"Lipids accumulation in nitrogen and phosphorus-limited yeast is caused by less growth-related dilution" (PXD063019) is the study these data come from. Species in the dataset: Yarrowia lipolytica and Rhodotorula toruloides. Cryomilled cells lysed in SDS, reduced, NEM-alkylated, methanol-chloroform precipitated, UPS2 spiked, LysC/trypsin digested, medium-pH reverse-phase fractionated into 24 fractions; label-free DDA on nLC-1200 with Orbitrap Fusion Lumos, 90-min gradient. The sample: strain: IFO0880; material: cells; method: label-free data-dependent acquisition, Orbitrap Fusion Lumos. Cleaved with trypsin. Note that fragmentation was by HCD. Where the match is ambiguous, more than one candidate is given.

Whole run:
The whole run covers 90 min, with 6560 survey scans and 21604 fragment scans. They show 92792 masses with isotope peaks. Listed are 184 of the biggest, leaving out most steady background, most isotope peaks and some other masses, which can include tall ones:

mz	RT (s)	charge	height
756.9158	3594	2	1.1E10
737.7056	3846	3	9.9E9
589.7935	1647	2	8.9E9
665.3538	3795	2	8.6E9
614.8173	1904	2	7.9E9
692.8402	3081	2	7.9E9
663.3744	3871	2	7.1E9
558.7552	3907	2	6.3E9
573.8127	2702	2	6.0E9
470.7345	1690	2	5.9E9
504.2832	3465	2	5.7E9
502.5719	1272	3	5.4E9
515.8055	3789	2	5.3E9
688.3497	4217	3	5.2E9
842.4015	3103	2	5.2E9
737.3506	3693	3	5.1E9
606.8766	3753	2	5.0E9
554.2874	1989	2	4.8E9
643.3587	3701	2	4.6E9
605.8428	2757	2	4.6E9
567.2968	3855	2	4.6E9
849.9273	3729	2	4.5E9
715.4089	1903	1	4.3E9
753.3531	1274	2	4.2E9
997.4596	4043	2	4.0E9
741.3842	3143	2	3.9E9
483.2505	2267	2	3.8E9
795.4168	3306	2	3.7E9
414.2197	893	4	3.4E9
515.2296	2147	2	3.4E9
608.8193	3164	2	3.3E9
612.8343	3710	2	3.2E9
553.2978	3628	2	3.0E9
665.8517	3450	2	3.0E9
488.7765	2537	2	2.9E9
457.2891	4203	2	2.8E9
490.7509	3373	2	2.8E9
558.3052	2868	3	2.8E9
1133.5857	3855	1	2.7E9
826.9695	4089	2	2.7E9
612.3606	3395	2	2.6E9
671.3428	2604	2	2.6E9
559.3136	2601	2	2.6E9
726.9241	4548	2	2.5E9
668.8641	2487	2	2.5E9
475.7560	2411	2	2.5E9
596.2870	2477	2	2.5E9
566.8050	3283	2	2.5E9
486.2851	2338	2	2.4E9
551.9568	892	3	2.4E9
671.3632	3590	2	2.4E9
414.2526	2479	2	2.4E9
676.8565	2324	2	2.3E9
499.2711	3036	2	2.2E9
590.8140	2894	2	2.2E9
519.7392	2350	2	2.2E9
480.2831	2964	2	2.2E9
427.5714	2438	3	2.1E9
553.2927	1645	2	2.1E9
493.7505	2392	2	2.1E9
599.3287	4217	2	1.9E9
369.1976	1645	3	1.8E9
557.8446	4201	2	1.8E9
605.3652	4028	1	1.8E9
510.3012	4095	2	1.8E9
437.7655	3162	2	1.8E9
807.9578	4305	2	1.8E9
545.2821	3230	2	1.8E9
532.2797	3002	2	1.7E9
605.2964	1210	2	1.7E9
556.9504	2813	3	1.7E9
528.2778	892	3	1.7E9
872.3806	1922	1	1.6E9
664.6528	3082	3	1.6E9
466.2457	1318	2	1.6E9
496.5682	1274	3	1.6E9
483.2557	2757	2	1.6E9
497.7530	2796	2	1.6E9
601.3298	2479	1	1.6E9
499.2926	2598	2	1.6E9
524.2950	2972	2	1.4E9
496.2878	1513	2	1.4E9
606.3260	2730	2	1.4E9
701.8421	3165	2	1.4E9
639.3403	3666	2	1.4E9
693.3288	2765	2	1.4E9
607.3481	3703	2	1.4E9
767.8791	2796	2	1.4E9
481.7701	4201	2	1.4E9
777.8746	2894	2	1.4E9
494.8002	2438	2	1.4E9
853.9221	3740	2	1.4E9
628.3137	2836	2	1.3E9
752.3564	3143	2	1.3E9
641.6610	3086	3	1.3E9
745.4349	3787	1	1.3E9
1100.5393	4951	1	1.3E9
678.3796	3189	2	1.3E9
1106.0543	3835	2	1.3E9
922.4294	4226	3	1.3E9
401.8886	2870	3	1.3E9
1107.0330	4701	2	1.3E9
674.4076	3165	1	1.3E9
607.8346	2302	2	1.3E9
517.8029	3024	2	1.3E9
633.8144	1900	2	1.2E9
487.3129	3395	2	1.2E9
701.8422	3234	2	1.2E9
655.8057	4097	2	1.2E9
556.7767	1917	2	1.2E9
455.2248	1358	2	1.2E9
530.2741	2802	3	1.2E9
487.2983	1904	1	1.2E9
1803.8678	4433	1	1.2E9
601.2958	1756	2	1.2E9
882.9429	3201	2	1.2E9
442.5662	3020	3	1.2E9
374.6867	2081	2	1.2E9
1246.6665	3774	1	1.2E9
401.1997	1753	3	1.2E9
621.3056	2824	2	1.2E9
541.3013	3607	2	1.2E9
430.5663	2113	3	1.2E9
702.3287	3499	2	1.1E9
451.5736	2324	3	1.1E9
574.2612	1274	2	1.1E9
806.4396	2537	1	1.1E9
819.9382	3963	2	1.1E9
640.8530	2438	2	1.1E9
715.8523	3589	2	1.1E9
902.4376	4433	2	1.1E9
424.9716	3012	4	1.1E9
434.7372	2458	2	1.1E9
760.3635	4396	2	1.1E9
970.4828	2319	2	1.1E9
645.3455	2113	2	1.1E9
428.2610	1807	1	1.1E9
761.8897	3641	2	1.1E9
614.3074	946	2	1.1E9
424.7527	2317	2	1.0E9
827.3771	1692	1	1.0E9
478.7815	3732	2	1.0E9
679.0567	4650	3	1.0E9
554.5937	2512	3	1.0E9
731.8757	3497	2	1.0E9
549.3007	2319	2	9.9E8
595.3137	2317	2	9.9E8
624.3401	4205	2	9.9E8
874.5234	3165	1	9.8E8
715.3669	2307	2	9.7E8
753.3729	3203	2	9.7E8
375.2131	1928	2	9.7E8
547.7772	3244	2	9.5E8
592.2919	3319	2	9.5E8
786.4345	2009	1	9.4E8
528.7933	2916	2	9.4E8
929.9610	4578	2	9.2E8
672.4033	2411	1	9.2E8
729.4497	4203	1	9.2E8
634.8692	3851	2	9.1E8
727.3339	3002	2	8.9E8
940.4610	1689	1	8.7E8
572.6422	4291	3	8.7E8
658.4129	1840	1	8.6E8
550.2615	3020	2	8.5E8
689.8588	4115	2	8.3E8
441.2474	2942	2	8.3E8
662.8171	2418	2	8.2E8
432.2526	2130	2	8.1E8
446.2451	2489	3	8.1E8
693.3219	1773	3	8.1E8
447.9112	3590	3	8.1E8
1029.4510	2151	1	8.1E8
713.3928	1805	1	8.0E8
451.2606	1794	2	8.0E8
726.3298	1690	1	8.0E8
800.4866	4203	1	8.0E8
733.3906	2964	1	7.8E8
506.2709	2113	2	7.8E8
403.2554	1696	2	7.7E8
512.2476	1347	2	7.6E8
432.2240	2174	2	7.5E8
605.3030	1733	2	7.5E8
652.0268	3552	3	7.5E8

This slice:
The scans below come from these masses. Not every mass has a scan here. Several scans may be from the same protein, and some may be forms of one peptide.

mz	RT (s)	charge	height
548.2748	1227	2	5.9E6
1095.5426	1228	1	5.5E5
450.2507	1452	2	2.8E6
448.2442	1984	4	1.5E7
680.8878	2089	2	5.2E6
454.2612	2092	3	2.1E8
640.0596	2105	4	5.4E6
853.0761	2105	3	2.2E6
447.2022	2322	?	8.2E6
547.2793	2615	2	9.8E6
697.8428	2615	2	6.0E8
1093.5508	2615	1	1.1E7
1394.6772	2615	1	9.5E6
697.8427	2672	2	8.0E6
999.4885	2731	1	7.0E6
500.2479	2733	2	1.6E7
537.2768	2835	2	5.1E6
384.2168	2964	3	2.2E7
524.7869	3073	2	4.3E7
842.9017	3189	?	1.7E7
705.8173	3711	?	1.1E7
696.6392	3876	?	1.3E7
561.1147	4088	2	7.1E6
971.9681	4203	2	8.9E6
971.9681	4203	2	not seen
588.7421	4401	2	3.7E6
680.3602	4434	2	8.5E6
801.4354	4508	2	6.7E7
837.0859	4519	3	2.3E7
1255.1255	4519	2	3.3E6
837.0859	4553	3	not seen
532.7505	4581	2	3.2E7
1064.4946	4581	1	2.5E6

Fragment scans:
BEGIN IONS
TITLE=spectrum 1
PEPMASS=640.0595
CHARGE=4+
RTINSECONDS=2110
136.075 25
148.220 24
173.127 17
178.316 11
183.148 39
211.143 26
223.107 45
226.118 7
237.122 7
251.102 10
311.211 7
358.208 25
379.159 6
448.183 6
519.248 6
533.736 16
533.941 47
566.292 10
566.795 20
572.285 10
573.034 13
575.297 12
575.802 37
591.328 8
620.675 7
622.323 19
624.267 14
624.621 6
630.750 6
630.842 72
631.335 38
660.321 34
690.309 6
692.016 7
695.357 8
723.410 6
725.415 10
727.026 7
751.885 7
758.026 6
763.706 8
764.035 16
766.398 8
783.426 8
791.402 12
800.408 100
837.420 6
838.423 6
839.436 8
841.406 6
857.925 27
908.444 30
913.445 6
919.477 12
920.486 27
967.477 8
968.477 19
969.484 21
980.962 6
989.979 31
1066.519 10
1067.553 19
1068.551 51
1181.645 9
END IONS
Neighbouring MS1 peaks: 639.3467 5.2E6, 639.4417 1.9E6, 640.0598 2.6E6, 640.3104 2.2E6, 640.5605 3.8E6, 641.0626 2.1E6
Rank 1: SYQSIYTDPSTRPSHAASISSSSK, very likely
From: BY PROTMAP: gi|472585976|gb|EMS23518.1| NADPH:quinone reductase Zn-dependent oxidoreductase [Rhodosporidium toruloides NP11] gi|647395625|emb|CDR37196.1| RHTO0S02e11848g1_1 [Rhodosporidium toruloides] (FGENESH: predicted gene_5.171, A0A0K3CDY3)
Peak annotations: 695.36 (y7); 766.40 (y8); 751.89 (y15 2+); 800.41 (y16 2+); 533.94 (y16 3+); 857.93 (y17 2+); 572.29 (y17 3+); 908.44 (y18 2+); 989.98 (y19 2+); 660.32 (y19 3+); 727.03 (y21 3+); 251.10 (b2); 379.16 (b3); 791.40 (y16-H2O 2+); 980.96 (y19-H2O 2+); 448.18 (b4-H2O); 1066.52 (b20-H2O 2+); 223.11 (a2); 136.08 (imm Y)

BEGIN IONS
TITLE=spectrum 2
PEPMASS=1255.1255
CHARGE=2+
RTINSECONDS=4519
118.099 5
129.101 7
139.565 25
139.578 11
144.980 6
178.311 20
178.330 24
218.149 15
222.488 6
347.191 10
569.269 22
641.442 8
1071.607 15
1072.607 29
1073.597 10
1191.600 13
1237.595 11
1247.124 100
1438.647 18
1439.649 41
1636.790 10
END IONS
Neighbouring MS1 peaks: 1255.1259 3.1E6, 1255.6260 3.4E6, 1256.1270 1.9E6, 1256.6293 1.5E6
Rank 1: EARPDYYELVSDPVSLNTIEAK, toss-up
From: BY PROTMAP: gi|472580433|gb|EMS18233.1| chromatin structure-remodeling complex protein Rsc1 [Rhodosporidium toruloides NP11] gi|647395148|emb|CDR36354.1| RHTO0S02e00848g1_1 [Rhodosporidium toruloides] (FGENESH: predicted gene_1.426, A0A0K3C7U3), if the peptide is right
Peak annotations: 218.15 (y2); 347.19 (y3); 1071.61 (y10); 569.27 (b5); 1438.65 (b12); 129.10 (y1-H2O)

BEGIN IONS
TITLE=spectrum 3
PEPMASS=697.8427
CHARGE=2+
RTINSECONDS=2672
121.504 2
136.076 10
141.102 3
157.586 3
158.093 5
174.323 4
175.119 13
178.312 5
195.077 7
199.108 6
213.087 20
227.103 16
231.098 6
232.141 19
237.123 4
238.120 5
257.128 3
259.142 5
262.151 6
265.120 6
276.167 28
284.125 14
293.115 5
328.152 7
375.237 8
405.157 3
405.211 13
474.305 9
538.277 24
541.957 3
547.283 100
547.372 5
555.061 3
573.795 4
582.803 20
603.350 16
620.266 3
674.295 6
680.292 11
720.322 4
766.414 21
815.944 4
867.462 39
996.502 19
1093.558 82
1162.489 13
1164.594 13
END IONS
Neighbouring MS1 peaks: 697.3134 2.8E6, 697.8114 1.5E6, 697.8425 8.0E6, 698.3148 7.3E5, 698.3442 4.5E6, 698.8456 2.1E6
Rank 1: ETAPETYEVISR, near certain
From: RHTO0S01e17216g1_1 (RHTO0S_01e17216g, A0A061AF75)
Peak annotations: 175.12 (y1); 262.15 (y2); 375.24 (y3); 474.31 (y4); 603.35 (y5); 766.41 (y6); 867.46 (y7); 996.50 (y8); 1093.56 (y9); 547.28 (y9 2+); 1164.59 (y10); 582.80 (y10 2+); 231.10 (b2); 158.09 (y1-NH3); 538.28 (y9-H2O 2+); 573.80 (y10-H2O 2+); 213.09 (b2-H2O); 284.13 (b3-H2O); 199.11 (internal PE-CO); 227.10 (internal PE); 237.12 (internal TY-CO); 265.12 (internal TY); 293.12 (internal YE); 328.15 (internal PET); 136.08 (imm Y)

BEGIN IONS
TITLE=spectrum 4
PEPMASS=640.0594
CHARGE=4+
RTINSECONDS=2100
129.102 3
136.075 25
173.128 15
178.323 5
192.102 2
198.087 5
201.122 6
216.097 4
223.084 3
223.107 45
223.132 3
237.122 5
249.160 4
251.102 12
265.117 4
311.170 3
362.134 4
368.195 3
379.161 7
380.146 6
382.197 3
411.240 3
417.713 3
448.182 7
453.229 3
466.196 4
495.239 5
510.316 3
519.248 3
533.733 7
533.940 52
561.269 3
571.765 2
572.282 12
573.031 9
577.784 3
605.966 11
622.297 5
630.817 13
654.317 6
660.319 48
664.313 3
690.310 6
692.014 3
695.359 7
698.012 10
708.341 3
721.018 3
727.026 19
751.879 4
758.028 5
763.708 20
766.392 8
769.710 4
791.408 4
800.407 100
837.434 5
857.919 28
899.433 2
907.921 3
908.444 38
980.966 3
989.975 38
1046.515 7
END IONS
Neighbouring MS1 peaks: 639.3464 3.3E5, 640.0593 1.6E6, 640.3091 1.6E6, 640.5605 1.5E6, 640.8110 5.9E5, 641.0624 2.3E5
The same precursor as scan 1 and at about the same time. Recurring here: scan 1's y16 2+, y16 3+, y17 2+, y17 3+, y18 2+, y19 2+, y19 3+ and y21 3+.
Rank 1: SYQSIYTDPSTRPSHAASISSSSK, near certain
From: BY PROTMAP: gi|472585976|gb|EMS23518.1| NADPH:quinone reductase Zn-dependent oxidoreductase [Rhodosporidium toruloides NP11] gi|647395625|emb|CDR37196.1| RHTO0S02e11848g1_1 [Rhodosporidium toruloides] (FGENESH: predicted gene_5.171, A0A0K3CDY3)
Peak annotations: 495.24 (y5); 695.36 (y7); 766.39 (y8); 837.43 (y9); 751.88 (y15 2+); 800.41 (y16 2+); 533.94 (y16 3+); 857.92 (y17 2+); 572.28 (y17 3+); 908.44 (y18 2+); 605.97 (y18 3+); 989.98 (y19 2+); 660.32 (y19 3+); 1046.52 (y20 2+); 698.01 (y20 3+); 727.03 (y21 3+); 769.71 (y22 3+); 251.10 (b2); 379.16 (b3); 466.20 (b4); 129.10 (y1-H2O); 791.41 (y16-H2O 2+); 899.43 (y18-H2O 2+); 980.97 (y19-H2O 2+); 362.13 (b3-NH3); 448.18 (b4-H2O); 561.27 (b5-H2O); 223.11 (a2); 173.13 (internal SI-CO); 198.09 (internal QS-H2O); 201.12 (internal SI); 216.10 (internal QS); 237.12 (internal YT-CO); 265.12 (internal YT); 380.15 (internal YTD); 136.08 (imm Y)

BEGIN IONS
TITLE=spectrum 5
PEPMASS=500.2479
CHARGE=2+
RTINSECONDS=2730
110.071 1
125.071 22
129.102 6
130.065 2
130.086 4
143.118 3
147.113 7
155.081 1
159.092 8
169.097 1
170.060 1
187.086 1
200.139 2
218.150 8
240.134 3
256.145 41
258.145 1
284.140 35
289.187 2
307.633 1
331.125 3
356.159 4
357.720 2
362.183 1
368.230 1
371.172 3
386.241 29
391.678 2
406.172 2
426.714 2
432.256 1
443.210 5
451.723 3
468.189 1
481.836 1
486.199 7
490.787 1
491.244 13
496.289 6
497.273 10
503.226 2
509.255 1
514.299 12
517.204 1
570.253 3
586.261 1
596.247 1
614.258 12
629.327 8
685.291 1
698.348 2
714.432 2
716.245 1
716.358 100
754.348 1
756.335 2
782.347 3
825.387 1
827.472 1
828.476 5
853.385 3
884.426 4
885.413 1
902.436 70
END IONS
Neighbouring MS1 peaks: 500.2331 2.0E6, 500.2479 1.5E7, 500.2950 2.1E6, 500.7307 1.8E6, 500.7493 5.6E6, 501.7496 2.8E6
Rank 1: PWSDQPAAK, near certain
From: RHTO0S01e17216g1_1 (RHTO0S_01e17216g, A0A061AF75)
Peak annotations: 147.11 (y1); 218.15 (y2); 289.19 (y3); 386.24 (y4); 514.30 (y5); 629.33 (y6); 716.36 (y7); 902.44 (y8); 451.72 (y8 2+); 284.14 (b2); 371.17 (b3); 486.20 (b4); 614.26 (b5); 782.35 (b7); 853.39 (b8); 129.10 (y1-H2O); 130.09 (y1-NH3); 200.14 (y2-H2O); 368.23 (y4-H2O); 497.27 (y5-NH3); 698.35 (y7-H2O); 884.43 (y8-H2O); 885.41 (y8-NH3); 443.21 (y8-NH3 2+); 468.19 (b4-H2O); 596.25 (b5-H2O); 256.15 (a2); 586.26 (a5); 754.35 (a7); 825.39 (a8); 491.24 (parent-H2O 2+); 169.10 (internal PA); 240.13 (internal PAA); 331.13 (internal SDQ); 517.20 (internal WSDQ); 159.09 (imm W)

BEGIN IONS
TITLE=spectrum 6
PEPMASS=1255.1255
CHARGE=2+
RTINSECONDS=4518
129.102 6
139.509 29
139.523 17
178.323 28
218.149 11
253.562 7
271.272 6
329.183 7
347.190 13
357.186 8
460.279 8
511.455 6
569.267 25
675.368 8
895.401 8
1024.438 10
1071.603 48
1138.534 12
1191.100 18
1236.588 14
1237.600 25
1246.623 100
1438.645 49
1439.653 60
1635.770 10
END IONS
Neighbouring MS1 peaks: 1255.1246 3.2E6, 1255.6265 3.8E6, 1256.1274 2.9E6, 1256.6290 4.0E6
Rank 1: EARPDYYELVSDPVSLNTIEAK, very likely
From: BY PROTMAP: gi|472580433|gb|EMS18233.1| chromatin structure-remodeling complex protein Rsc1 [Rhodosporidium toruloides NP11] gi|647395148|emb|CDR36354.1| RHTO0S02e00848g1_1 [Rhodosporidium toruloides] (FGENESH: predicted gene_1.426, A0A0K3C7U3)
Peak annotations: 218.15 (y2); 347.19 (y3); 460.28 (y4); 675.37 (y6); 1071.60 (y10); 357.19 (b3); 569.27 (b5); 895.40 (b7); 1024.44 (b8); 1236.59 (b10); 1438.65 (b12); 129.10 (y1-H2O); 329.18 (y3-H2O); 1246.62 (parent-NH3 2+); 1439.65 (b12 13C)

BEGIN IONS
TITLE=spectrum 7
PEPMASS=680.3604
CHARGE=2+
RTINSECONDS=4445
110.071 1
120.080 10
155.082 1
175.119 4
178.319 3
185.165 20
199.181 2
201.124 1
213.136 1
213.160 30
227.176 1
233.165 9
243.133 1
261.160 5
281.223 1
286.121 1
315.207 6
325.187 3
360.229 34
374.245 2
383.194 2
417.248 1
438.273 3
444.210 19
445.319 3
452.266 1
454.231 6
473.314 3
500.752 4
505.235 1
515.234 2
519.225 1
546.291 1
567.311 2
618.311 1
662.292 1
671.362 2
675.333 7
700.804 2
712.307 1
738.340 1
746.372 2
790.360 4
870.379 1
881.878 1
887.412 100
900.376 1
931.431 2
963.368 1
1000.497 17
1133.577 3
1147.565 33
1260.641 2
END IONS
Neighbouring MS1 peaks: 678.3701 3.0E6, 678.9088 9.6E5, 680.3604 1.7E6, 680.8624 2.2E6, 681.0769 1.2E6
Rank 1: VLFLPDEELER, near certain
From: RHTO0S01e03444g1_1 (RHTO0S_01e03444g, A0A061ADI5)
Peak annotations: 175.12 (y1); 417.25 (y3); 546.29 (y4); 675.33 (y5); 790.36 (y6); 887.41 (y7); 444.21 (y7 2+); 1000.50 (y8); 500.75 (y8 2+); 1147.57 (y9); 1260.64 (y10); 213.16 (b2); 360.23 (b3); 473.31 (b4); 870.38 (y7-NH3); 185.17 (a2); 445.32 (a4); 671.36 (parent-H2O 2+); 233.17 (internal LF-CO); 243.13 (internal EL); 261.16 (internal LF); 374.25 (internal LFL); 120.08 (imm F)

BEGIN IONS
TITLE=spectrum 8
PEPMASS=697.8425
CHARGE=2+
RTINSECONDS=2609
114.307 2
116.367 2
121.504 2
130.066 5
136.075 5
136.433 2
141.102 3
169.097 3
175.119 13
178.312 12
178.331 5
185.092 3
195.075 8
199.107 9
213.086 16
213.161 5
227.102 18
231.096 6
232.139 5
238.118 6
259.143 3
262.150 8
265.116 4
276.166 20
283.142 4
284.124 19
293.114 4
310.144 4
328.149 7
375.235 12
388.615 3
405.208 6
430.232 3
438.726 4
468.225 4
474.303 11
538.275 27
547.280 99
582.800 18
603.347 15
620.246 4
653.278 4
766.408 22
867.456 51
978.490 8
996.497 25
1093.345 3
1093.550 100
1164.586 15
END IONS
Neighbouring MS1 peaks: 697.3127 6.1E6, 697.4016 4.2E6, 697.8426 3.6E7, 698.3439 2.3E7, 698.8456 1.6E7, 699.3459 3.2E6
Same precursor as scan 3. Recurring here: that scan's y5, y6, y7, y8, y9, y9 2+, y10 and y10 2+.
Rank 1: ETAPETYEVISR, near certain
From: RHTO0S01e17216g1_1 (RHTO0S_01e17216g, A0A061AF75)
Peak annotations: 175.12 (y1); 262.15 (y2); 375.24 (y3); 474.30 (y4); 603.35 (y5); 766.41 (y6); 867.46 (y7); 996.50 (y8); 1093.55 (y9); 547.28 (y9 2+); 1164.59 (y10); 582.80 (y10 2+); 231.10 (b2); 978.49 (y8-H2O); 538.28 (y9-H2O 2+); 213.09 (b2-H2O); 284.12 (b3-H2O); 141.10 (internal AP-CO); 169.10 (internal AP); 199.11 (internal PE-CO); 213.16 (internal VI); 227.10 (internal PE); 265.12 (internal TY); 293.11 (internal YE); 328.15 (internal PET); 136.08 (imm Y)

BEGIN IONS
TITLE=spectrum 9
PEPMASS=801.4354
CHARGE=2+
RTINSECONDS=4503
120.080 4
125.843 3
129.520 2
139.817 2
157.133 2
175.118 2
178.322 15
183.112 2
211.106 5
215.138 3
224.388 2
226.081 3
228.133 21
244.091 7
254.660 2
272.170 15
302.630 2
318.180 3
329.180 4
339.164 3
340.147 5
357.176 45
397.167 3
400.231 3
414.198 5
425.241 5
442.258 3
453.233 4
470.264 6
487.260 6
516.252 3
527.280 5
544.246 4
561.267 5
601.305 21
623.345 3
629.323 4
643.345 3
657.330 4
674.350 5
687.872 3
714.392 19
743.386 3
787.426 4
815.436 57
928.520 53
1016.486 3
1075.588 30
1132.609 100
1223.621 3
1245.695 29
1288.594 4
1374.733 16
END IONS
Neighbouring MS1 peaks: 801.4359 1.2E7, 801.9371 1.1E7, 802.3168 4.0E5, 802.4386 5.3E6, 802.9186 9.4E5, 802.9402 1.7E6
Rank 1: INELGFLTINSQPR, near certain
From: RHTO0S01e17216g1_1 (RHTO0S_01e17216g, A0A061AF75)
Peak annotations: 175.12 (y1); 272.17 (y2); 400.23 (y3); 487.26 (y4); 601.31 (y5); 714.39 (y6); 815.44 (y7); 928.52 (y8); 1075.59 (y9); 1132.61 (y10); 1245.70 (y11); 623.35 (y11 2+); 1374.73 (y12); 687.87 (y12 2+); 228.13 (b2); 357.18 (b3); 470.26 (b4); 527.28 (b5); 674.35 (b6); 787.43 (b7); 211.11 (b2-NH3); 339.16 (b3-H2O); 340.15 (b3-NH3); 453.23 (b4-NH3); 657.33 (b6-NH3); 329.18 (a3); 215.14 (internal LT); 226.08 (internal NE-H2O); 244.09 (internal NE); 318.18 (internal LGF); 414.20 (internal NELG); 120.08 (imm F)

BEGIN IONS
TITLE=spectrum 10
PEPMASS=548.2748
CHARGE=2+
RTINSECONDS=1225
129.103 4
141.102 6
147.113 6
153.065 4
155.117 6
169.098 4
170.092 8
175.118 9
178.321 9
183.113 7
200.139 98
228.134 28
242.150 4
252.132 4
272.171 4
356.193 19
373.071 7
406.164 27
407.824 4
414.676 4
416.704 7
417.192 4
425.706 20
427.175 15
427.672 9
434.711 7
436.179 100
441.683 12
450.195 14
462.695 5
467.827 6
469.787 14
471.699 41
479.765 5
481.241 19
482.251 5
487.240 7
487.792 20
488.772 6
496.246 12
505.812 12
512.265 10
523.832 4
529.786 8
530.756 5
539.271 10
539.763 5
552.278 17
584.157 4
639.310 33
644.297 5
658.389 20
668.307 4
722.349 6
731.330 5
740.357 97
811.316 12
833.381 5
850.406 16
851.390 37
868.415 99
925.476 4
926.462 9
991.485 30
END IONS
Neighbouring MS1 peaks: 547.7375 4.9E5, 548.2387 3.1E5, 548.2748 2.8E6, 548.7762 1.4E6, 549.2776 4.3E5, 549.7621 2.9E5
Rank 1: NLQTSAGGGYK, near certain
From: BY PROTMAP: gi|472580433|gb|EMS18233.1| chromatin structure-remodeling complex protein Rsc1 [Rhodosporidium toruloides NP11] gi|647395148|emb|CDR36354.1| RHTO0S02e00848g1_1 [Rhodosporidium toruloides] (FGENESH: predicted gene_1.426, A0A0K3C7U3)
Peak annotations: 147.11 (y1); 481.24 (y5); 552.28 (y6); 639.31 (y7); 740.36 (y8); 868.42 (y9); 434.71 (y9 2+); 228.13 (b2); 356.19 (b3); 129.10 (y1-H2O); 722.35 (y8-H2O); 850.41 (y9-H2O); 851.39 (y9-NH3); 425.71 (y9-H2O 2+); 482.25 (y10-H2O 2+); 200.14 (a2); 539.27 (parent-H2O 2+); 539.76 (parent-NH3 2+); 242.15 (internal LQ)

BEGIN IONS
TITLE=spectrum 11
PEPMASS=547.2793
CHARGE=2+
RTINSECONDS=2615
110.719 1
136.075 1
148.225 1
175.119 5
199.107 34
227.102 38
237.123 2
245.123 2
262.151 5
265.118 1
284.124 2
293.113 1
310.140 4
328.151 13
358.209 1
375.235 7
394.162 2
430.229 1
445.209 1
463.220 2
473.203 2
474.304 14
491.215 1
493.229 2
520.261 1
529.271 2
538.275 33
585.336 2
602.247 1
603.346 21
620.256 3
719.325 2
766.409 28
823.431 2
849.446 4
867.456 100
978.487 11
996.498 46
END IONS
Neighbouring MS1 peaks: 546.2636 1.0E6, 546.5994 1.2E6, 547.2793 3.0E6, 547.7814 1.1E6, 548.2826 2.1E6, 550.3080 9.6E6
Relative to scan 8, the neutral mass is about 301.13 Da lighter. The two peak together, so the shorter may have broken off the longer in the ion source. Recurring here: scan 8's y1, y2, y3, y4, y5, y6, y7 and y8.
Rank 1: PETYEVISR, near certain
From: RHTO0S01e17216g1_1 (RHTO0S_01e17216g, A0A061AF75)
Peak annotations: 175.12 (y1); 262.15 (y2); 375.24 (y3); 474.30 (y4); 603.35 (y5); 766.41 (y6); 867.46 (y7); 996.50 (y8); 227.10 (b2); 328.15 (b3); 491.22 (b4); 620.26 (b5); 719.33 (b6); 245.12 (y2-NH3); 358.21 (y3-NH3); 585.34 (y5-H2O); 849.45 (y7-H2O); 978.49 (y8-H2O); 310.14 (b3-H2O); 473.20 (b4-H2O); 602.25 (b5-H2O); 199.11 (a2); 463.22 (a4); 538.28 (parent-H2O 2+); 237.12 (internal TY-CO); 265.12 (internal TY); 293.11 (internal YE); 394.16 (internal ETY); 493.23 (internal TYEV); 136.08 (imm Y)

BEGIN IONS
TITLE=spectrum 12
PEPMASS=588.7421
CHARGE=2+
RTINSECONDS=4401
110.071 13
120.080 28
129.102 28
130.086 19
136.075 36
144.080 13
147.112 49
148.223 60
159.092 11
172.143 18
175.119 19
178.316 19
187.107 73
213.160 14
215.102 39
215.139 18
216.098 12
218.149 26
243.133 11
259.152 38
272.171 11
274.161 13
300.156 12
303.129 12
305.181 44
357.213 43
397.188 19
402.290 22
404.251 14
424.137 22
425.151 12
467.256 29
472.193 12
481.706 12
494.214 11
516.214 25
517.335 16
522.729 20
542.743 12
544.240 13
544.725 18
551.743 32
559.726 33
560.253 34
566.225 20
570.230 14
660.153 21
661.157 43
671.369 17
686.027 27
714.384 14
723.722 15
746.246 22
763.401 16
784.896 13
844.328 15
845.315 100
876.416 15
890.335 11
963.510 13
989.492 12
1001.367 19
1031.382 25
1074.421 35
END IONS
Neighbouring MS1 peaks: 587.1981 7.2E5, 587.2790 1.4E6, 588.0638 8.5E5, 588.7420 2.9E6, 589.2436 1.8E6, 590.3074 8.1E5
Rank 1: no confident match

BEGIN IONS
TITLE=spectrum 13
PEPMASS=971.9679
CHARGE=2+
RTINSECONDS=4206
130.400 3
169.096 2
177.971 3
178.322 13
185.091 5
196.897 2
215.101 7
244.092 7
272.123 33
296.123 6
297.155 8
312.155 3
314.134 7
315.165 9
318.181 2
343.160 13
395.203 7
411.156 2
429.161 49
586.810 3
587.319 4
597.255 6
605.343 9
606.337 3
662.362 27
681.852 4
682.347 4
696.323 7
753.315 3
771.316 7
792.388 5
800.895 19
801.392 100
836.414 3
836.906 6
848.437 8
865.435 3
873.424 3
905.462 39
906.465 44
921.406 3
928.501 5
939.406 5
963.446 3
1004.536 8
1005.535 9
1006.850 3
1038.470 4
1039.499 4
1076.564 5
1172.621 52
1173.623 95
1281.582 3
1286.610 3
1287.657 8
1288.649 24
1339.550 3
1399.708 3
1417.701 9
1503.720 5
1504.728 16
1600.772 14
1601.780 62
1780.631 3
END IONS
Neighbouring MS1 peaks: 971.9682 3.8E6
Rank 1: VDGAPSEDPAVGWGPIRGY, near certain
From: RHTO0S01e17216g1_1 (RHTO0S_01e17216g, A0A061AF75)
Peak annotations: 395.20 (y3); 605.34 (y5); 662.36 (y6); 848.44 (y7); 905.46 (y8); 1004.54 (y9); 1172.62 (y11); 586.81 (y11 2+); 1287.66 (y12); 1503.72 (y14); 1600.77 (y15); 800.90 (y15 2+); 836.41 (y16 2+); 215.10 (b2); 272.12 (b3); 343.16 (b4); 771.32 (b8); 939.41 (b10); 1038.47 (b11); 1281.58 (b13); 792.39 (y15-NH3 2+); 753.32 (b8-H2O); 921.41 (b10-H2O); 315.17 (a4); 963.45 (parent-NH3 2+); 244.09 (internal DGA); 296.12 (internal PSE-H2O); 314.13 (internal PSE); 429.16 (internal PSED); 597.26 (internal PSEDPA); 906.47 (y8 13C); 1005.54 (y9 13C)

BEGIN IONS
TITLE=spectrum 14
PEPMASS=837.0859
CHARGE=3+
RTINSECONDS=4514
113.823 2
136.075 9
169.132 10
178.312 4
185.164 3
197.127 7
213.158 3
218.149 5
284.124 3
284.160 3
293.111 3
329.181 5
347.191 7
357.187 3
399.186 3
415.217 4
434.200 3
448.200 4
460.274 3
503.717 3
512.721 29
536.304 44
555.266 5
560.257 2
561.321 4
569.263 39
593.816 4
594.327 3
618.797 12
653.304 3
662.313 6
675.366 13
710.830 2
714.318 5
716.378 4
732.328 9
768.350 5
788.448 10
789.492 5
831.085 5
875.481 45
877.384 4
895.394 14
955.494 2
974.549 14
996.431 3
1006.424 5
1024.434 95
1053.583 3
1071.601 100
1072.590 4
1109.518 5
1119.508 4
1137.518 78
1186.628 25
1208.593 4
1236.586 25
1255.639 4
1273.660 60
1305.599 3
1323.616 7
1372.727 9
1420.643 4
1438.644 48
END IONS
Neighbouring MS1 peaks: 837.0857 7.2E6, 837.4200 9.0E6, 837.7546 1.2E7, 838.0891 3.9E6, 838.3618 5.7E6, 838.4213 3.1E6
Same neutral mass as scan 6, in a different charge state and at about the same time. The peaks in common include that scan's b8, b10, b12, y2, y3, y4, y6 and y10.
Rank 1: EARPDYYELVSDPVSLNTIEAK, near certain
From: BY PROTMAP: gi|472580433|gb|EMS18233.1| chromatin structure-remodeling complex protein Rsc1 [Rhodosporidium toruloides NP11] gi|647395148|emb|CDR36354.1| RHTO0S02e00848g1_1 [Rhodosporidium toruloides] (FGENESH: predicted gene_1.426, A0A0K3C7U3)
Peak annotations: 218.15 (y2); 347.19 (y3); 460.27 (y4); 561.32 (y5); 675.37 (y6); 788.45 (y7); 875.48 (y8); 974.55 (y9); 1071.60 (y10); 536.30 (y10 2+); 1186.63 (y11); 593.82 (y11 2+); 1273.66 (y12); 1372.73 (y13); 357.19 (b3); 569.26 (b5); 732.33 (b6); 895.39 (b7); 448.20 (b7 2+); 1024.43 (b8); 512.72 (b8 2+); 1137.52 (b9); 1236.59 (b10); 618.80 (b10 2+); 1323.62 (b11); 662.31 (b11 2+); 1438.64 (b12); 768.35 (b13 2+); 329.18 (y3-H2O); 1053.58 (y10-H2O); 1255.64 (y12-H2O); 714.32 (b6-H2O); 877.38 (b7-H2O); 1006.42 (b8-H2O); 503.72 (b8-H2O 2+); 1119.51 (b9-H2O); 560.26 (b9-H2O 2+); 1305.60 (b11-H2O); 653.30 (b11-H2O 2+); 1420.64 (b12-H2O); 1109.52 (a9); 1208.59 (a10); 831.09 (parent-H2O 3+); 169.13 (internal PV-CO); 185.16 (internal LV-CO); 197.13 (internal PV); 213.16 (internal LV); 284.16 (internal PVS); 293.11 (internal YE); 399.19 (internal VSDP); 415.22 (internal LVSD); 136.08 (imm Y)

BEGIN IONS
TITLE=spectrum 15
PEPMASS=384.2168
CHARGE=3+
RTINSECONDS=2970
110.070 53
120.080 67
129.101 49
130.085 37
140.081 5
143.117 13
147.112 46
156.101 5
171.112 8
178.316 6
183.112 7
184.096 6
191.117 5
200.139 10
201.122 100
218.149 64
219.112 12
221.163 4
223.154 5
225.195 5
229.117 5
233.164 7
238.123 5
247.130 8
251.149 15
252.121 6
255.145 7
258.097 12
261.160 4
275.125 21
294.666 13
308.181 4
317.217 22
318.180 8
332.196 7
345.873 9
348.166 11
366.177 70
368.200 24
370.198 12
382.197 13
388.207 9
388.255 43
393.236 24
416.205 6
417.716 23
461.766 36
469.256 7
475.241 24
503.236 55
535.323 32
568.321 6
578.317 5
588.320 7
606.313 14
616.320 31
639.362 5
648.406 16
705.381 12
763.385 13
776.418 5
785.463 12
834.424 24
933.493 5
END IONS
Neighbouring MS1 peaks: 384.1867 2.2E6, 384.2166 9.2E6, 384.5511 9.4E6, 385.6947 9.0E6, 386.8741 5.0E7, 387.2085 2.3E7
Rank 1: DLHHLFAVAK, near certain
From: BY PROTMAP: gi|472580433|gb|EMS18233.1| chromatin structure-remodeling complex protein Rsc1 [Rhodosporidium toruloides NP11] gi|647395148|emb|CDR36354.1| RHTO0S02e00848g1_1 [Rhodosporidium toruloides] (FGENESH: predicted gene_1.426, A0A0K3C7U3)
Peak annotations: 147.11 (y1); 218.15 (y2); 317.22 (y3); 388.26 (y4); 535.32 (y5); 648.41 (y6); 785.46 (y7); 393.24 (y7 2+); 461.77 (y8 2+); 308.18 (y8 3+); 345.87 (y9 3+); 229.12 (b2); 366.18 (b3); 503.24 (b4); 252.12 (b4 2+); 616.32 (b5); 763.39 (b6); 382.20 (b6 2+); 834.42 (b7); 417.72 (b7 2+); 933.49 (b8); 129.10 (y1-H2O); 130.09 (y1-NH3); 200.14 (y2-H2O); 348.17 (b3-H2O); 201.12 (a2); 475.24 (a4); 588.32 (a5); 143.12 (internal AV-CO); 171.11 (internal AV); 191.12 (internal FA-CO); 219.11 (internal FA); 223.15 (internal LH-CO); 233.16 (internal LF-CO); 247.13 (internal HH-CO); 251.15 (internal LH); 261.16 (internal LF); 275.13 (internal HH); 318.18 (internal FAV); 332.20 (internal LFA); 388.21 (internal LHH); 469.26 (internal HLFA); 110.07 (imm H); 120.08 (imm F)

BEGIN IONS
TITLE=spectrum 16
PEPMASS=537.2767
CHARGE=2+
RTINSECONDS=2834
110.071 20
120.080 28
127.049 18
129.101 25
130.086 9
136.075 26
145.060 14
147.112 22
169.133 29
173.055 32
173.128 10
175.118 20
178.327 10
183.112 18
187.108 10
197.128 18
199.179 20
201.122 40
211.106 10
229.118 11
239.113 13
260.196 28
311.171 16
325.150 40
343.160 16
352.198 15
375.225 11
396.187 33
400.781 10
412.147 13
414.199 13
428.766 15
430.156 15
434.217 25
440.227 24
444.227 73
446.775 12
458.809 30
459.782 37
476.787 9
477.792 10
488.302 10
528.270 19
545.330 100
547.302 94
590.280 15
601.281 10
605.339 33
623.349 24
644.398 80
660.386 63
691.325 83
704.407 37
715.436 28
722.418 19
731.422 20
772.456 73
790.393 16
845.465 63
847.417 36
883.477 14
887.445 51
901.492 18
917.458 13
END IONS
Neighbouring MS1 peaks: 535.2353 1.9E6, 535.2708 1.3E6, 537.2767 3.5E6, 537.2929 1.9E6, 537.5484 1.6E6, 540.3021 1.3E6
Rank 1: GDEGAVGLDLK, near certain
From: BY PROTMAP: gi|472580433|gb|EMS18233.1| chromatin structure-remodeling complex protein Rsc1 [Rhodosporidium toruloides NP11] gi|647395148|emb|CDR36354.1| RHTO0S02e00848g1_1 [Rhodosporidium toruloides] (FGENESH: predicted gene_1.426, A0A0K3C7U3)
Peak annotations: 147.11 (y1); 260.20 (y2); 375.23 (y3); 488.30 (y4); 545.33 (y5); 644.40 (y6); 715.44 (y7); 772.46 (y8); 901.49 (y9); 173.06 (b2); 430.16 (b5); 129.10 (y1-H2O); 130.09 (y1-NH3); 883.48 (y9-H2O); 412.15 (b5-H2O); 145.06 (a2); 528.27 (parent-H2O 2+)
Probably co-isolated: EVNAILMQR [z=2] - 175.12 (y1); 229.12 (b2); 343.16 (b3); 414.20 (b4); 434.22 (y3); 547.30 (y4); 660.39 (y5); 731.42 (y6); 845.47 (y7)

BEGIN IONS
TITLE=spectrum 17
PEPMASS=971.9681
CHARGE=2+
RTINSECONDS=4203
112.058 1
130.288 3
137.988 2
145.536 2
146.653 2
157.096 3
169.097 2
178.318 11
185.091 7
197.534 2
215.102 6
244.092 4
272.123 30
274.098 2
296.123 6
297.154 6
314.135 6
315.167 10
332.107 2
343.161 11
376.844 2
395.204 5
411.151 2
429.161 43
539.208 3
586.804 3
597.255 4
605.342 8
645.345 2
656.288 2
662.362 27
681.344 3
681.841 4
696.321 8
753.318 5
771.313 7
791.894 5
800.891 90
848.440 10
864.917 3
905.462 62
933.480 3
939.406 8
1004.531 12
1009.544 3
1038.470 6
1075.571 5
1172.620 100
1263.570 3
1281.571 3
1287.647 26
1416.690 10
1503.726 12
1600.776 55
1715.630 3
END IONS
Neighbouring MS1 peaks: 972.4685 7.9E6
Same precursor as scan 13 and at about the same time. Shared peaks include scan 13's y7, y8, y9, y11, y12, y14, y15 and y15 2+.
Rank 1: VDGAPSEDPAVGWGPIRGY, near certain
From: RHTO0S01e17216g1_1 (RHTO0S_01e17216g, A0A061AF75)
Peak annotations: 395.20 (y3); 605.34 (y5); 662.36 (y6); 848.44 (y7); 905.46 (y8); 1004.53 (y9); 1075.57 (y10); 1172.62 (y11); 1287.65 (y12); 1416.69 (y13); 1503.73 (y14); 1600.78 (y15); 800.89 (y15 2+); 864.92 (y17 2+); 215.10 (b2); 272.12 (b3); 343.16 (b4); 656.29 (b7); 771.31 (b8); 939.41 (b10); 1038.47 (b11); 1281.57 (b13); 1263.57 (b13-H2O); 315.17 (a4); 157.10 (internal VG); 169.10 (internal AP); 185.09 (internal PS); 244.09 (internal DGA); 296.12 (internal PSE-H2O); 314.14 (internal PSE); 332.11 (internal SED); 429.16 (internal PSED); 597.26 (internal PSEDPA)

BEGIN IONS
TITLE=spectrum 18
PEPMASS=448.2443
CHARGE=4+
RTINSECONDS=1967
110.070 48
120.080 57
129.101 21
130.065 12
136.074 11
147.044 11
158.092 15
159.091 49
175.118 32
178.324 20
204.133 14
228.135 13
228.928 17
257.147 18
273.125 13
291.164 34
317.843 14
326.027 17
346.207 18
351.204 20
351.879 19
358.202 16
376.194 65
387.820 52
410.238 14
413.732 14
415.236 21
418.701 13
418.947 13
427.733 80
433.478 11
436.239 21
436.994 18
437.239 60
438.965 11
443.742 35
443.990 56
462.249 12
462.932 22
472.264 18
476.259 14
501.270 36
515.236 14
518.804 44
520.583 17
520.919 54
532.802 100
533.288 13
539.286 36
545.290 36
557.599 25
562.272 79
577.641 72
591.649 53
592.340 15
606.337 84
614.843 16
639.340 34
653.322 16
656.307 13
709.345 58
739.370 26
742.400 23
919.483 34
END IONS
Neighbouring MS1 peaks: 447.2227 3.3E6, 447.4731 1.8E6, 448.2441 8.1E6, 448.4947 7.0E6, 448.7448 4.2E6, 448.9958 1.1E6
Rank 1: RRAETTRPIFWSNR, near certain
From: RHTO0S01e17216g1_1 (RHTO0S_01e17216g, A0A061AF75)
Peak annotations: 175.12 (y1); 376.19 (y3); 562.27 (y4); 709.35 (y5); 919.48 (y7); 639.34 (y10 2+); 739.37 (y12 2+); 545.29 (y13 3+); 257.15 (b4 2+); 358.20 (b6 2+); 436.24 (b7 2+); 291.16 (b7 3+); 614.84 (b10 2+); 410.24 (b10 3+); 472.26 (b11 3+); 501.27 (b12 3+); 539.29 (b13 3+); 158.09 (y1-NH3); 273.13 (y4-NH3 2+); 427.73 (b7-NH3 2+); 476.26 (b8-NH3 2+); 532.80 (b9-NH3 2+); 606.34 (b10-NH3 2+); 742.40 (b12-H2O 2+); 443.74 (parent-H2O 4+); 443.99 (parent-NH3 4+); 120.08 (imm F); 159.09 (imm W)

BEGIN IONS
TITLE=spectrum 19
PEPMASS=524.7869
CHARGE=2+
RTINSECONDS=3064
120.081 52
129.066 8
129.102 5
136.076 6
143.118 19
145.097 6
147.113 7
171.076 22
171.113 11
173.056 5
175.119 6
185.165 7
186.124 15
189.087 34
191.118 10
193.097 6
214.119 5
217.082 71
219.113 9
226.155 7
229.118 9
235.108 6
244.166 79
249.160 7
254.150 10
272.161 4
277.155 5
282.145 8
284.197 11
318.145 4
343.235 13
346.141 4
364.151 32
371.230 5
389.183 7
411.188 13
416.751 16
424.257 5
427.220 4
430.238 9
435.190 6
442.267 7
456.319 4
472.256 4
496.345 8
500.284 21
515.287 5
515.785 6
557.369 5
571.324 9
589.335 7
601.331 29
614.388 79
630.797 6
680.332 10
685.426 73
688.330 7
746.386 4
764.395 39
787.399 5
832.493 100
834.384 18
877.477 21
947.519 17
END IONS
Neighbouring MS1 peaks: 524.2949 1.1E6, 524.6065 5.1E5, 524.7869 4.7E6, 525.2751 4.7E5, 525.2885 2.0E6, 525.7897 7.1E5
Rank 1: TDFAGTIVPK, near certain
From: RHTO0S01e17216g1_1 (RHTO0S_01e17216g, A0A061AF75)
Peak annotations: 147.11 (y1); 244.17 (y2); 343.24 (y3); 456.32 (y4); 557.37 (y5); 614.39 (y6); 685.43 (y7); 832.49 (y8); 416.75 (y8 2+); 947.52 (y9); 217.08 (b2); 364.15 (b3); 435.19 (b4); 129.10 (y1-H2O); 226.16 (y2-H2O); 346.14 (b3-H2O); 688.33 (b7-H2O); 787.40 (b8-H2O); 189.09 (a2); 515.79 (parent-H2O 2+); 129.07 (internal AG); 191.12 (internal FA-CO); 219.11 (internal FA); 254.15 (internal GTI-H2O); 272.16 (internal GTI); 371.23 (internal GTIV); 120.08 (imm F)

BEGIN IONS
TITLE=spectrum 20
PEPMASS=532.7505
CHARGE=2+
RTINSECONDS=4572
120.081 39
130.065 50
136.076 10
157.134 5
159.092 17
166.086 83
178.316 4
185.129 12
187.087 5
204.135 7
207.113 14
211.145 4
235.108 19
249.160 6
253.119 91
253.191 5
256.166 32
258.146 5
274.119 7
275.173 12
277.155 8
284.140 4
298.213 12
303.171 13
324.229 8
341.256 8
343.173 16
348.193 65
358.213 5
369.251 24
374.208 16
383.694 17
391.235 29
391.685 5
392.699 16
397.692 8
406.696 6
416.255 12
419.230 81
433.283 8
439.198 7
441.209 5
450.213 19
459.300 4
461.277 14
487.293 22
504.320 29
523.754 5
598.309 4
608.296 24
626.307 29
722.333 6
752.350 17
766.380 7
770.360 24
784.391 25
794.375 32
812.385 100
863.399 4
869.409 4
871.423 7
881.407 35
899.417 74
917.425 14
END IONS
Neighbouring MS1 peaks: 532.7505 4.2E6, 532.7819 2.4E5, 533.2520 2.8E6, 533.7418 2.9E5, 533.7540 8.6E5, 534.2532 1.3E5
Rank 1: EGRPWWSF, very likely
From: RHTO0S01e17216g1_1 (RHTO0S_01e17216g, A0A061AF75)
Peak annotations: 166.09 (y1); 253.12 (y2); 439.20 (y3); 722.33 (y5); 343.17 (b3); 626.31 (b5); 812.39 (b6); 406.70 (b6 2+); 899.42 (b7); 450.21 (b7 2+); 235.11 (y2-H2O); 608.30 (b5-H2O); 794.38 (b6-H2O); 397.69 (b6-H2O 2+); 881.41 (b7-H2O); 441.21 (b7-H2O 2+); 598.31 (a5); 784.39 (a6); 871.42 (a7); 274.12 (internal WS); 284.14 (internal PW); 120.08 (imm F); 159.09 (imm W)

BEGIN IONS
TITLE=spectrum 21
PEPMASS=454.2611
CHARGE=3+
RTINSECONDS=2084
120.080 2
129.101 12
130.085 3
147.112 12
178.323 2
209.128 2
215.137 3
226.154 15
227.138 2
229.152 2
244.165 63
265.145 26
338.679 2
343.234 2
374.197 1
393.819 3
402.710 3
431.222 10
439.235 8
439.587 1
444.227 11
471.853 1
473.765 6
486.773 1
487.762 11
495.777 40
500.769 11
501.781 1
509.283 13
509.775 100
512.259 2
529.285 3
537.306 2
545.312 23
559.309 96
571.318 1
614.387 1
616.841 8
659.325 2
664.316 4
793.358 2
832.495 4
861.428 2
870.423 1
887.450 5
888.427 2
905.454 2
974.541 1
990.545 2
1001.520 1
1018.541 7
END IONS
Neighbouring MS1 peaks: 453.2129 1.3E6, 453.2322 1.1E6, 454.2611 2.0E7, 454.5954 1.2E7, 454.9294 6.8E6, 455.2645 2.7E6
Compared with scan 19, the neutral mass is about 312.20 Da heavier. The peaks in common include scan 19's y1, y2, y3, y6 and y8. Moved by the same mass: scan 19's b2 to 529.29 (b4 here).
Rank 1: RRTDFAGTIVPK, near certain
From: RHTO0S01e17216g1_1 (RHTO0S_01e17216g, A0A061AF75)
Peak annotations: 147.11 (y1); 244.17 (y2); 343.23 (y3); 614.39 (y6); 832.50 (y8); 529.29 (b4); 265.15 (b4 2+); 338.68 (b5 2+); 374.20 (b6 2+); 402.71 (b7 2+); 905.45 (b8); 1018.54 (b9); 509.78 (b9 2+); 559.31 (b10 2+); 129.10 (y1-H2O); 130.09 (y1-NH3); 226.15 (y2-H2O); 227.14 (y2-NH3); 512.26 (b4-NH3); 659.33 (b5-NH3); 887.45 (b8-H2O); 888.43 (b8-NH3); 444.23 (b8-H2O 2+); 1001.52 (b9-NH3); 500.77 (b9-H2O 2+); 990.55 (a9); 215.14 (internal TI); 120.08 (imm F)

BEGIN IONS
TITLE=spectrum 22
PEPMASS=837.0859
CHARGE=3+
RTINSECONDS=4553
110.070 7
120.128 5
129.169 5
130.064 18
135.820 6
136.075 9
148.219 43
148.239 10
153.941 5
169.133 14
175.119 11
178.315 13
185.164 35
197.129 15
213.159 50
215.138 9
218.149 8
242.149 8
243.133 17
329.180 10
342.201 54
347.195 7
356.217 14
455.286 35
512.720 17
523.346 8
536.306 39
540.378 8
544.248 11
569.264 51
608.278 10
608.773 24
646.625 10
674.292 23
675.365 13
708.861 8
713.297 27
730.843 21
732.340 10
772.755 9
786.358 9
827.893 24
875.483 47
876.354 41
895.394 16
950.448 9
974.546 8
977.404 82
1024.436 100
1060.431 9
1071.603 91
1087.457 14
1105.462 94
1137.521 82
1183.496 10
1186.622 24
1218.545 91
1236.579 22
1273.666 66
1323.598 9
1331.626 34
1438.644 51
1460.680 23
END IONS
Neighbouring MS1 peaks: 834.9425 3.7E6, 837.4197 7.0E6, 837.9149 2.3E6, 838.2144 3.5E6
The same precursor as scan 14. Shared peaks include that scan's y3, y6, y8, y9, y10, y10 2+, y11 and y12.
Rank 1: EARPDYYELVSDPVSLNTIEAK, near certain
From: BY PROTMAP: gi|472580433|gb|EMS18233.1| chromatin structure-remodeling complex protein Rsc1 [Rhodosporidium toruloides NP11] gi|647395148|emb|CDR36354.1| RHTO0S02e00848g1_1 [Rhodosporidium toruloides] (FGENESH: predicted gene_1.426, A0A0K3C7U3)
Peak annotations: 218.15 (y2); 347.20 (y3); 675.37 (y6); 875.48 (y8); 974.55 (y9); 1071.60 (y10); 536.31 (y10 2+); 1186.62 (y11); 1273.67 (y12); 569.26 (b5); 732.34 (b6); 895.39 (b7); 1024.44 (b8); 512.72 (b8 2+); 1137.52 (b9); 1236.58 (b10); 1323.60 (b11); 1438.64 (b12); 329.18 (y3-H2O); 169.13 (internal PV-CO); 185.16 (internal LV-CO); 197.13 (internal PV); 213.16 (internal LV); 215.14 (internal TI); 243.13 (internal EL); 342.20 (internal ELV); 136.08 (imm Y)

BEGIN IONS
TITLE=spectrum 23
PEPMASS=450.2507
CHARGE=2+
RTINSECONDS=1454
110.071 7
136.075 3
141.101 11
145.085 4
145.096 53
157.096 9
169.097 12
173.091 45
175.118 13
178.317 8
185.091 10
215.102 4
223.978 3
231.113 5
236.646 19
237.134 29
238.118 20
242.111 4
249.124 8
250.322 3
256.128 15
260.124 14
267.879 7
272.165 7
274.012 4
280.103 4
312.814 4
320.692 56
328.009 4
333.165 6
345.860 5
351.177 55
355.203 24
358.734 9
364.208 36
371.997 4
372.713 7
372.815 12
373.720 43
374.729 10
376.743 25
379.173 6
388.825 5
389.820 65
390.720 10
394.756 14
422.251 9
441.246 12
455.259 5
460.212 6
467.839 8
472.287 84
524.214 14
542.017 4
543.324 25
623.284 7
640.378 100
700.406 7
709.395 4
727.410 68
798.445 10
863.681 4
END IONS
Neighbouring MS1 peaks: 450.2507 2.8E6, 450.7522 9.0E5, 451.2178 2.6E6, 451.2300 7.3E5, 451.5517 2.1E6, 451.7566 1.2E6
Rank 1: TASPAPLSR, very likely
From: BY PROTMAP: gi|472585976|gb|EMS23518.1| NADPH:quinone reductase Zn-dependent oxidoreductase [Rhodosporidium toruloides NP11] gi|647395625|emb|CDR37196.1| RHTO0S02e11848g1_1 [Rhodosporidium toruloides] (FGENESH: predicted gene_5.171, A0A0K3CDY3)
Peak annotations: 175.12 (y1); 472.29 (y4); 236.65 (y4 2+); 543.32 (y5); 272.17 (y5 2+); 640.38 (y6); 320.69 (y6 2+); 727.41 (y7); 364.21 (y7 2+); 798.45 (y8); 173.09 (b2); 260.12 (b3); 455.26 (y4-NH3); 709.40 (y7-H2O); 355.20 (y7-H2O 2+); 390.72 (y8-H2O 2+); 242.11 (b3-H2O); 145.10 (a2); 441.25 (parent-H2O 2+); 141.10 (internal PA-CO); 157.10 (internal SP-CO); 169.10 (internal PA); 185.09 (internal SP); 238.12 (internal ASP-H2O); 256.13 (internal ASP)

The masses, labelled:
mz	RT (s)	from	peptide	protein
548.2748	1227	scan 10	NLQTSAGGGYK	BY PROTMAP: gi|472580433|gb|EMS18233.1| chromatin structure-remodeling complex protein Rsc1 [Rhodosporidium toruloides NP11] gi|647395148|emb|CDR36354.1| RHTO0S02e00848g1_1 [Rhodosporidium toruloides] (A0A0K3C7U3)
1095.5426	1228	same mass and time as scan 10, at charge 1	NLQTSAGGGYK	BY PROTMAP: gi|472580433|gb|EMS18233.1| chromatin structure-remodeling complex protein Rsc1 [Rhodosporidium toruloides NP11] gi|647395148|emb|CDR36354.1| RHTO0S02e00848g1_1 [Rhodosporidium toruloides] (A0A0K3C7U3)
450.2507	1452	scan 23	TASPAPLSR	BY PROTMAP: gi|472585976|gb|EMS23518.1| NADPH:quinone reductase Zn-dependent oxidoreductase [Rhodosporidium toruloides NP11] gi|647395625|emb|CDR37196.1| RHTO0S02e11848g1_1 [Rhodosporidium toruloides] (A0A0K3CDY3)
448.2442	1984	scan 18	RRAETTRPIFWSNR	RHTO0S01e17216g1_1 (A0A061AF75)
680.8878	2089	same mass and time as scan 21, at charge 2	RRTDFAGTIVPK	RHTO0S01e17216g1_1 (A0A061AF75)
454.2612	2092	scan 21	RRTDFAGTIVPK	RHTO0S01e17216g1_1 (A0A061AF75)
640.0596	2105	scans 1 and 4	SYQSIYTDPSTRPSHAASISSSSK	BY PROTMAP: gi|472585976|gb|EMS23518.1| NADPH:quinone reductase Zn-dependent oxidoreductase [Rhodosporidium toruloides NP11] gi|647395625|emb|CDR37196.1| RHTO0S02e11848g1_1 [Rhodosporidium toruloides] (A0A0K3CDY3)
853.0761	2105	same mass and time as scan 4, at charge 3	SYQSIYTDPSTRPSHAASISSSSK	BY PROTMAP: gi|472585976|gb|EMS23518.1| NADPH:quinone reductase Zn-dependent oxidoreductase [Rhodosporidium toruloides NP11] gi|647395625|emb|CDR37196.1| RHTO0S02e11848g1_1 [Rhodosporidium toruloides] (A0A0K3CDY3)
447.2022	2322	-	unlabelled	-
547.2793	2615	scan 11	PETYEVISR	RHTO0S01e17216g1_1 (A0A061AF75)
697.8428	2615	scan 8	ETAPETYEVISR	RHTO0S01e17216g1_1 (A0A061AF75)
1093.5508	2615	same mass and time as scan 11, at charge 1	PETYEVISR	RHTO0S01e17216g1_1 (A0A061AF75)
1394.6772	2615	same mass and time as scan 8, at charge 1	ETAPETYEVISR	RHTO0S01e17216g1_1 (A0A061AF75)
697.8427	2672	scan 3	ETAPETYEVISR	RHTO0S01e17216g1_1 (A0A061AF75)
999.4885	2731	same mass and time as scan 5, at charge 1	PWSDQPAAK	RHTO0S01e17216g1_1 (A0A061AF75)
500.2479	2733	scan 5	PWSDQPAAK	RHTO0S01e17216g1_1 (A0A061AF75)
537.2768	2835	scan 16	GDEGAVGLDLK	BY PROTMAP: gi|472580433|gb|EMS18233.1| chromatin structure-remodeling complex protein Rsc1 [Rhodosporidium toruloides NP11] gi|647395148|emb|CDR36354.1| RHTO0S02e00848g1_1 [Rhodosporidium toruloides] (A0A0K3C7U3)
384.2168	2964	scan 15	DLHHLFAVAK	BY PROTMAP: gi|472580433|gb|EMS18233.1| chromatin structure-remodeling complex protein Rsc1 [Rhodosporidium toruloides NP11] gi|647395148|emb|CDR36354.1| RHTO0S02e00848g1_1 [Rhodosporidium toruloides] (A0A0K3C7U3)
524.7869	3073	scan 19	TDFAGTIVPK	RHTO0S01e17216g1_1 (A0A061AF75)
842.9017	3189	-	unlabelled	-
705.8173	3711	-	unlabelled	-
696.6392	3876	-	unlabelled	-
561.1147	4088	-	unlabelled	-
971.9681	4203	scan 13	VDGAPSEDPAVGWGPIRGY	RHTO0S01e17216g1_1 (A0A061AF75)
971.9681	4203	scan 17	VDGAPSEDPAVGWGPIRGY	RHTO0S01e17216g1_1 (A0A061AF75)
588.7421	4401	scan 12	unlabelled	-
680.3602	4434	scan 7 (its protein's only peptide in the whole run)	VLFLPDEELER	RHTO0S01e03444g1_1 (A0A061ADI5) (rests on one peptide)
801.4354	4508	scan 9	INELGFLTINSQPR	RHTO0S01e17216g1_1 (A0A061AF75)
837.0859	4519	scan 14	EARPDYYELVSDPVSLNTIEAK	BY PROTMAP: gi|472580433|gb|EMS18233.1| chromatin structure-remodeling complex protein Rsc1 [Rhodosporidium toruloides NP11] gi|647395148|emb|CDR36354.1| RHTO0S02e00848g1_1 [Rhodosporidium toruloides] (A0A0K3C7U3)
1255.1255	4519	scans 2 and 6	EARPDYYELVSDPVSLNTIEAK	BY PROTMAP: gi|472580433|gb|EMS18233.1| chromatin structure-remodeling complex protein Rsc1 [Rhodosporidium toruloides NP11] gi|647395148|emb|CDR36354.1| RHTO0S02e00848g1_1 [Rhodosporidium toruloides] (A0A0K3C7U3)
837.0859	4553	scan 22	EARPDYYELVSDPVSLNTIEAK	BY PROTMAP: gi|472580433|gb|EMS18233.1| chromatin structure-remodeling complex protein Rsc1 [Rhodosporidium toruloides NP11] gi|647395148|emb|CDR36354.1| RHTO0S02e00848g1_1 [Rhodosporidium toruloides] (A0A0K3C7U3)
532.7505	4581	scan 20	EGRPWWSF	RHTO0S01e17216g1_1 (A0A061AF75)
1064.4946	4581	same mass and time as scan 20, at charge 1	EGRPWWSF	RHTO0S01e17216g1_1 (A0A061AF75)

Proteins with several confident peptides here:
- Scans 1, 4 and 23: 2 peptides of BY PROTMAP: gi|472585976|gb|EMS23518.1| NADPH:quinone reductase Zn-dependent oxidoreductase [Rhodosporidium toruloides NP11] gi|647395625|emb|CDR37196.1| RHTO0S02e11848g1_1 [Rhodosporidium toruloides] (FGENESH: predicted gene_5.171, A0A0K3CDY3). These scans cover residues 16-39 and 681-689 of its 1359 residues.
- Scans 3, 5, 8, 9, 11, 13, 17, 18, 19, 20 and 21: 9 peptides of RHTO0S01e17216g1_1 (RHTO0S_01e17216g, A0A061AF75). These scans cover residues 14-21, 224-235, 316-329, 402-410, 422-454 and 546-557 of its 599 residues.
- Scans 6, 10, 14, 15, 16 and 22: 4 peptides of BY PROTMAP: gi|472580433|gb|EMS18233.1| chromatin structure-remodeling complex protein Rsc1 [Rhodosporidium toruloides NP11] gi|647395148|emb|CDR36354.1| RHTO0S02e00848g1_1 [Rhodosporidium toruloides] (FGENESH: predicted gene_1.426, A0A0K3C7U3). These scans cover residues 20-30, 318-339, 354-363 and 422-432 of its 783 residues. Scan 2 may belong here too.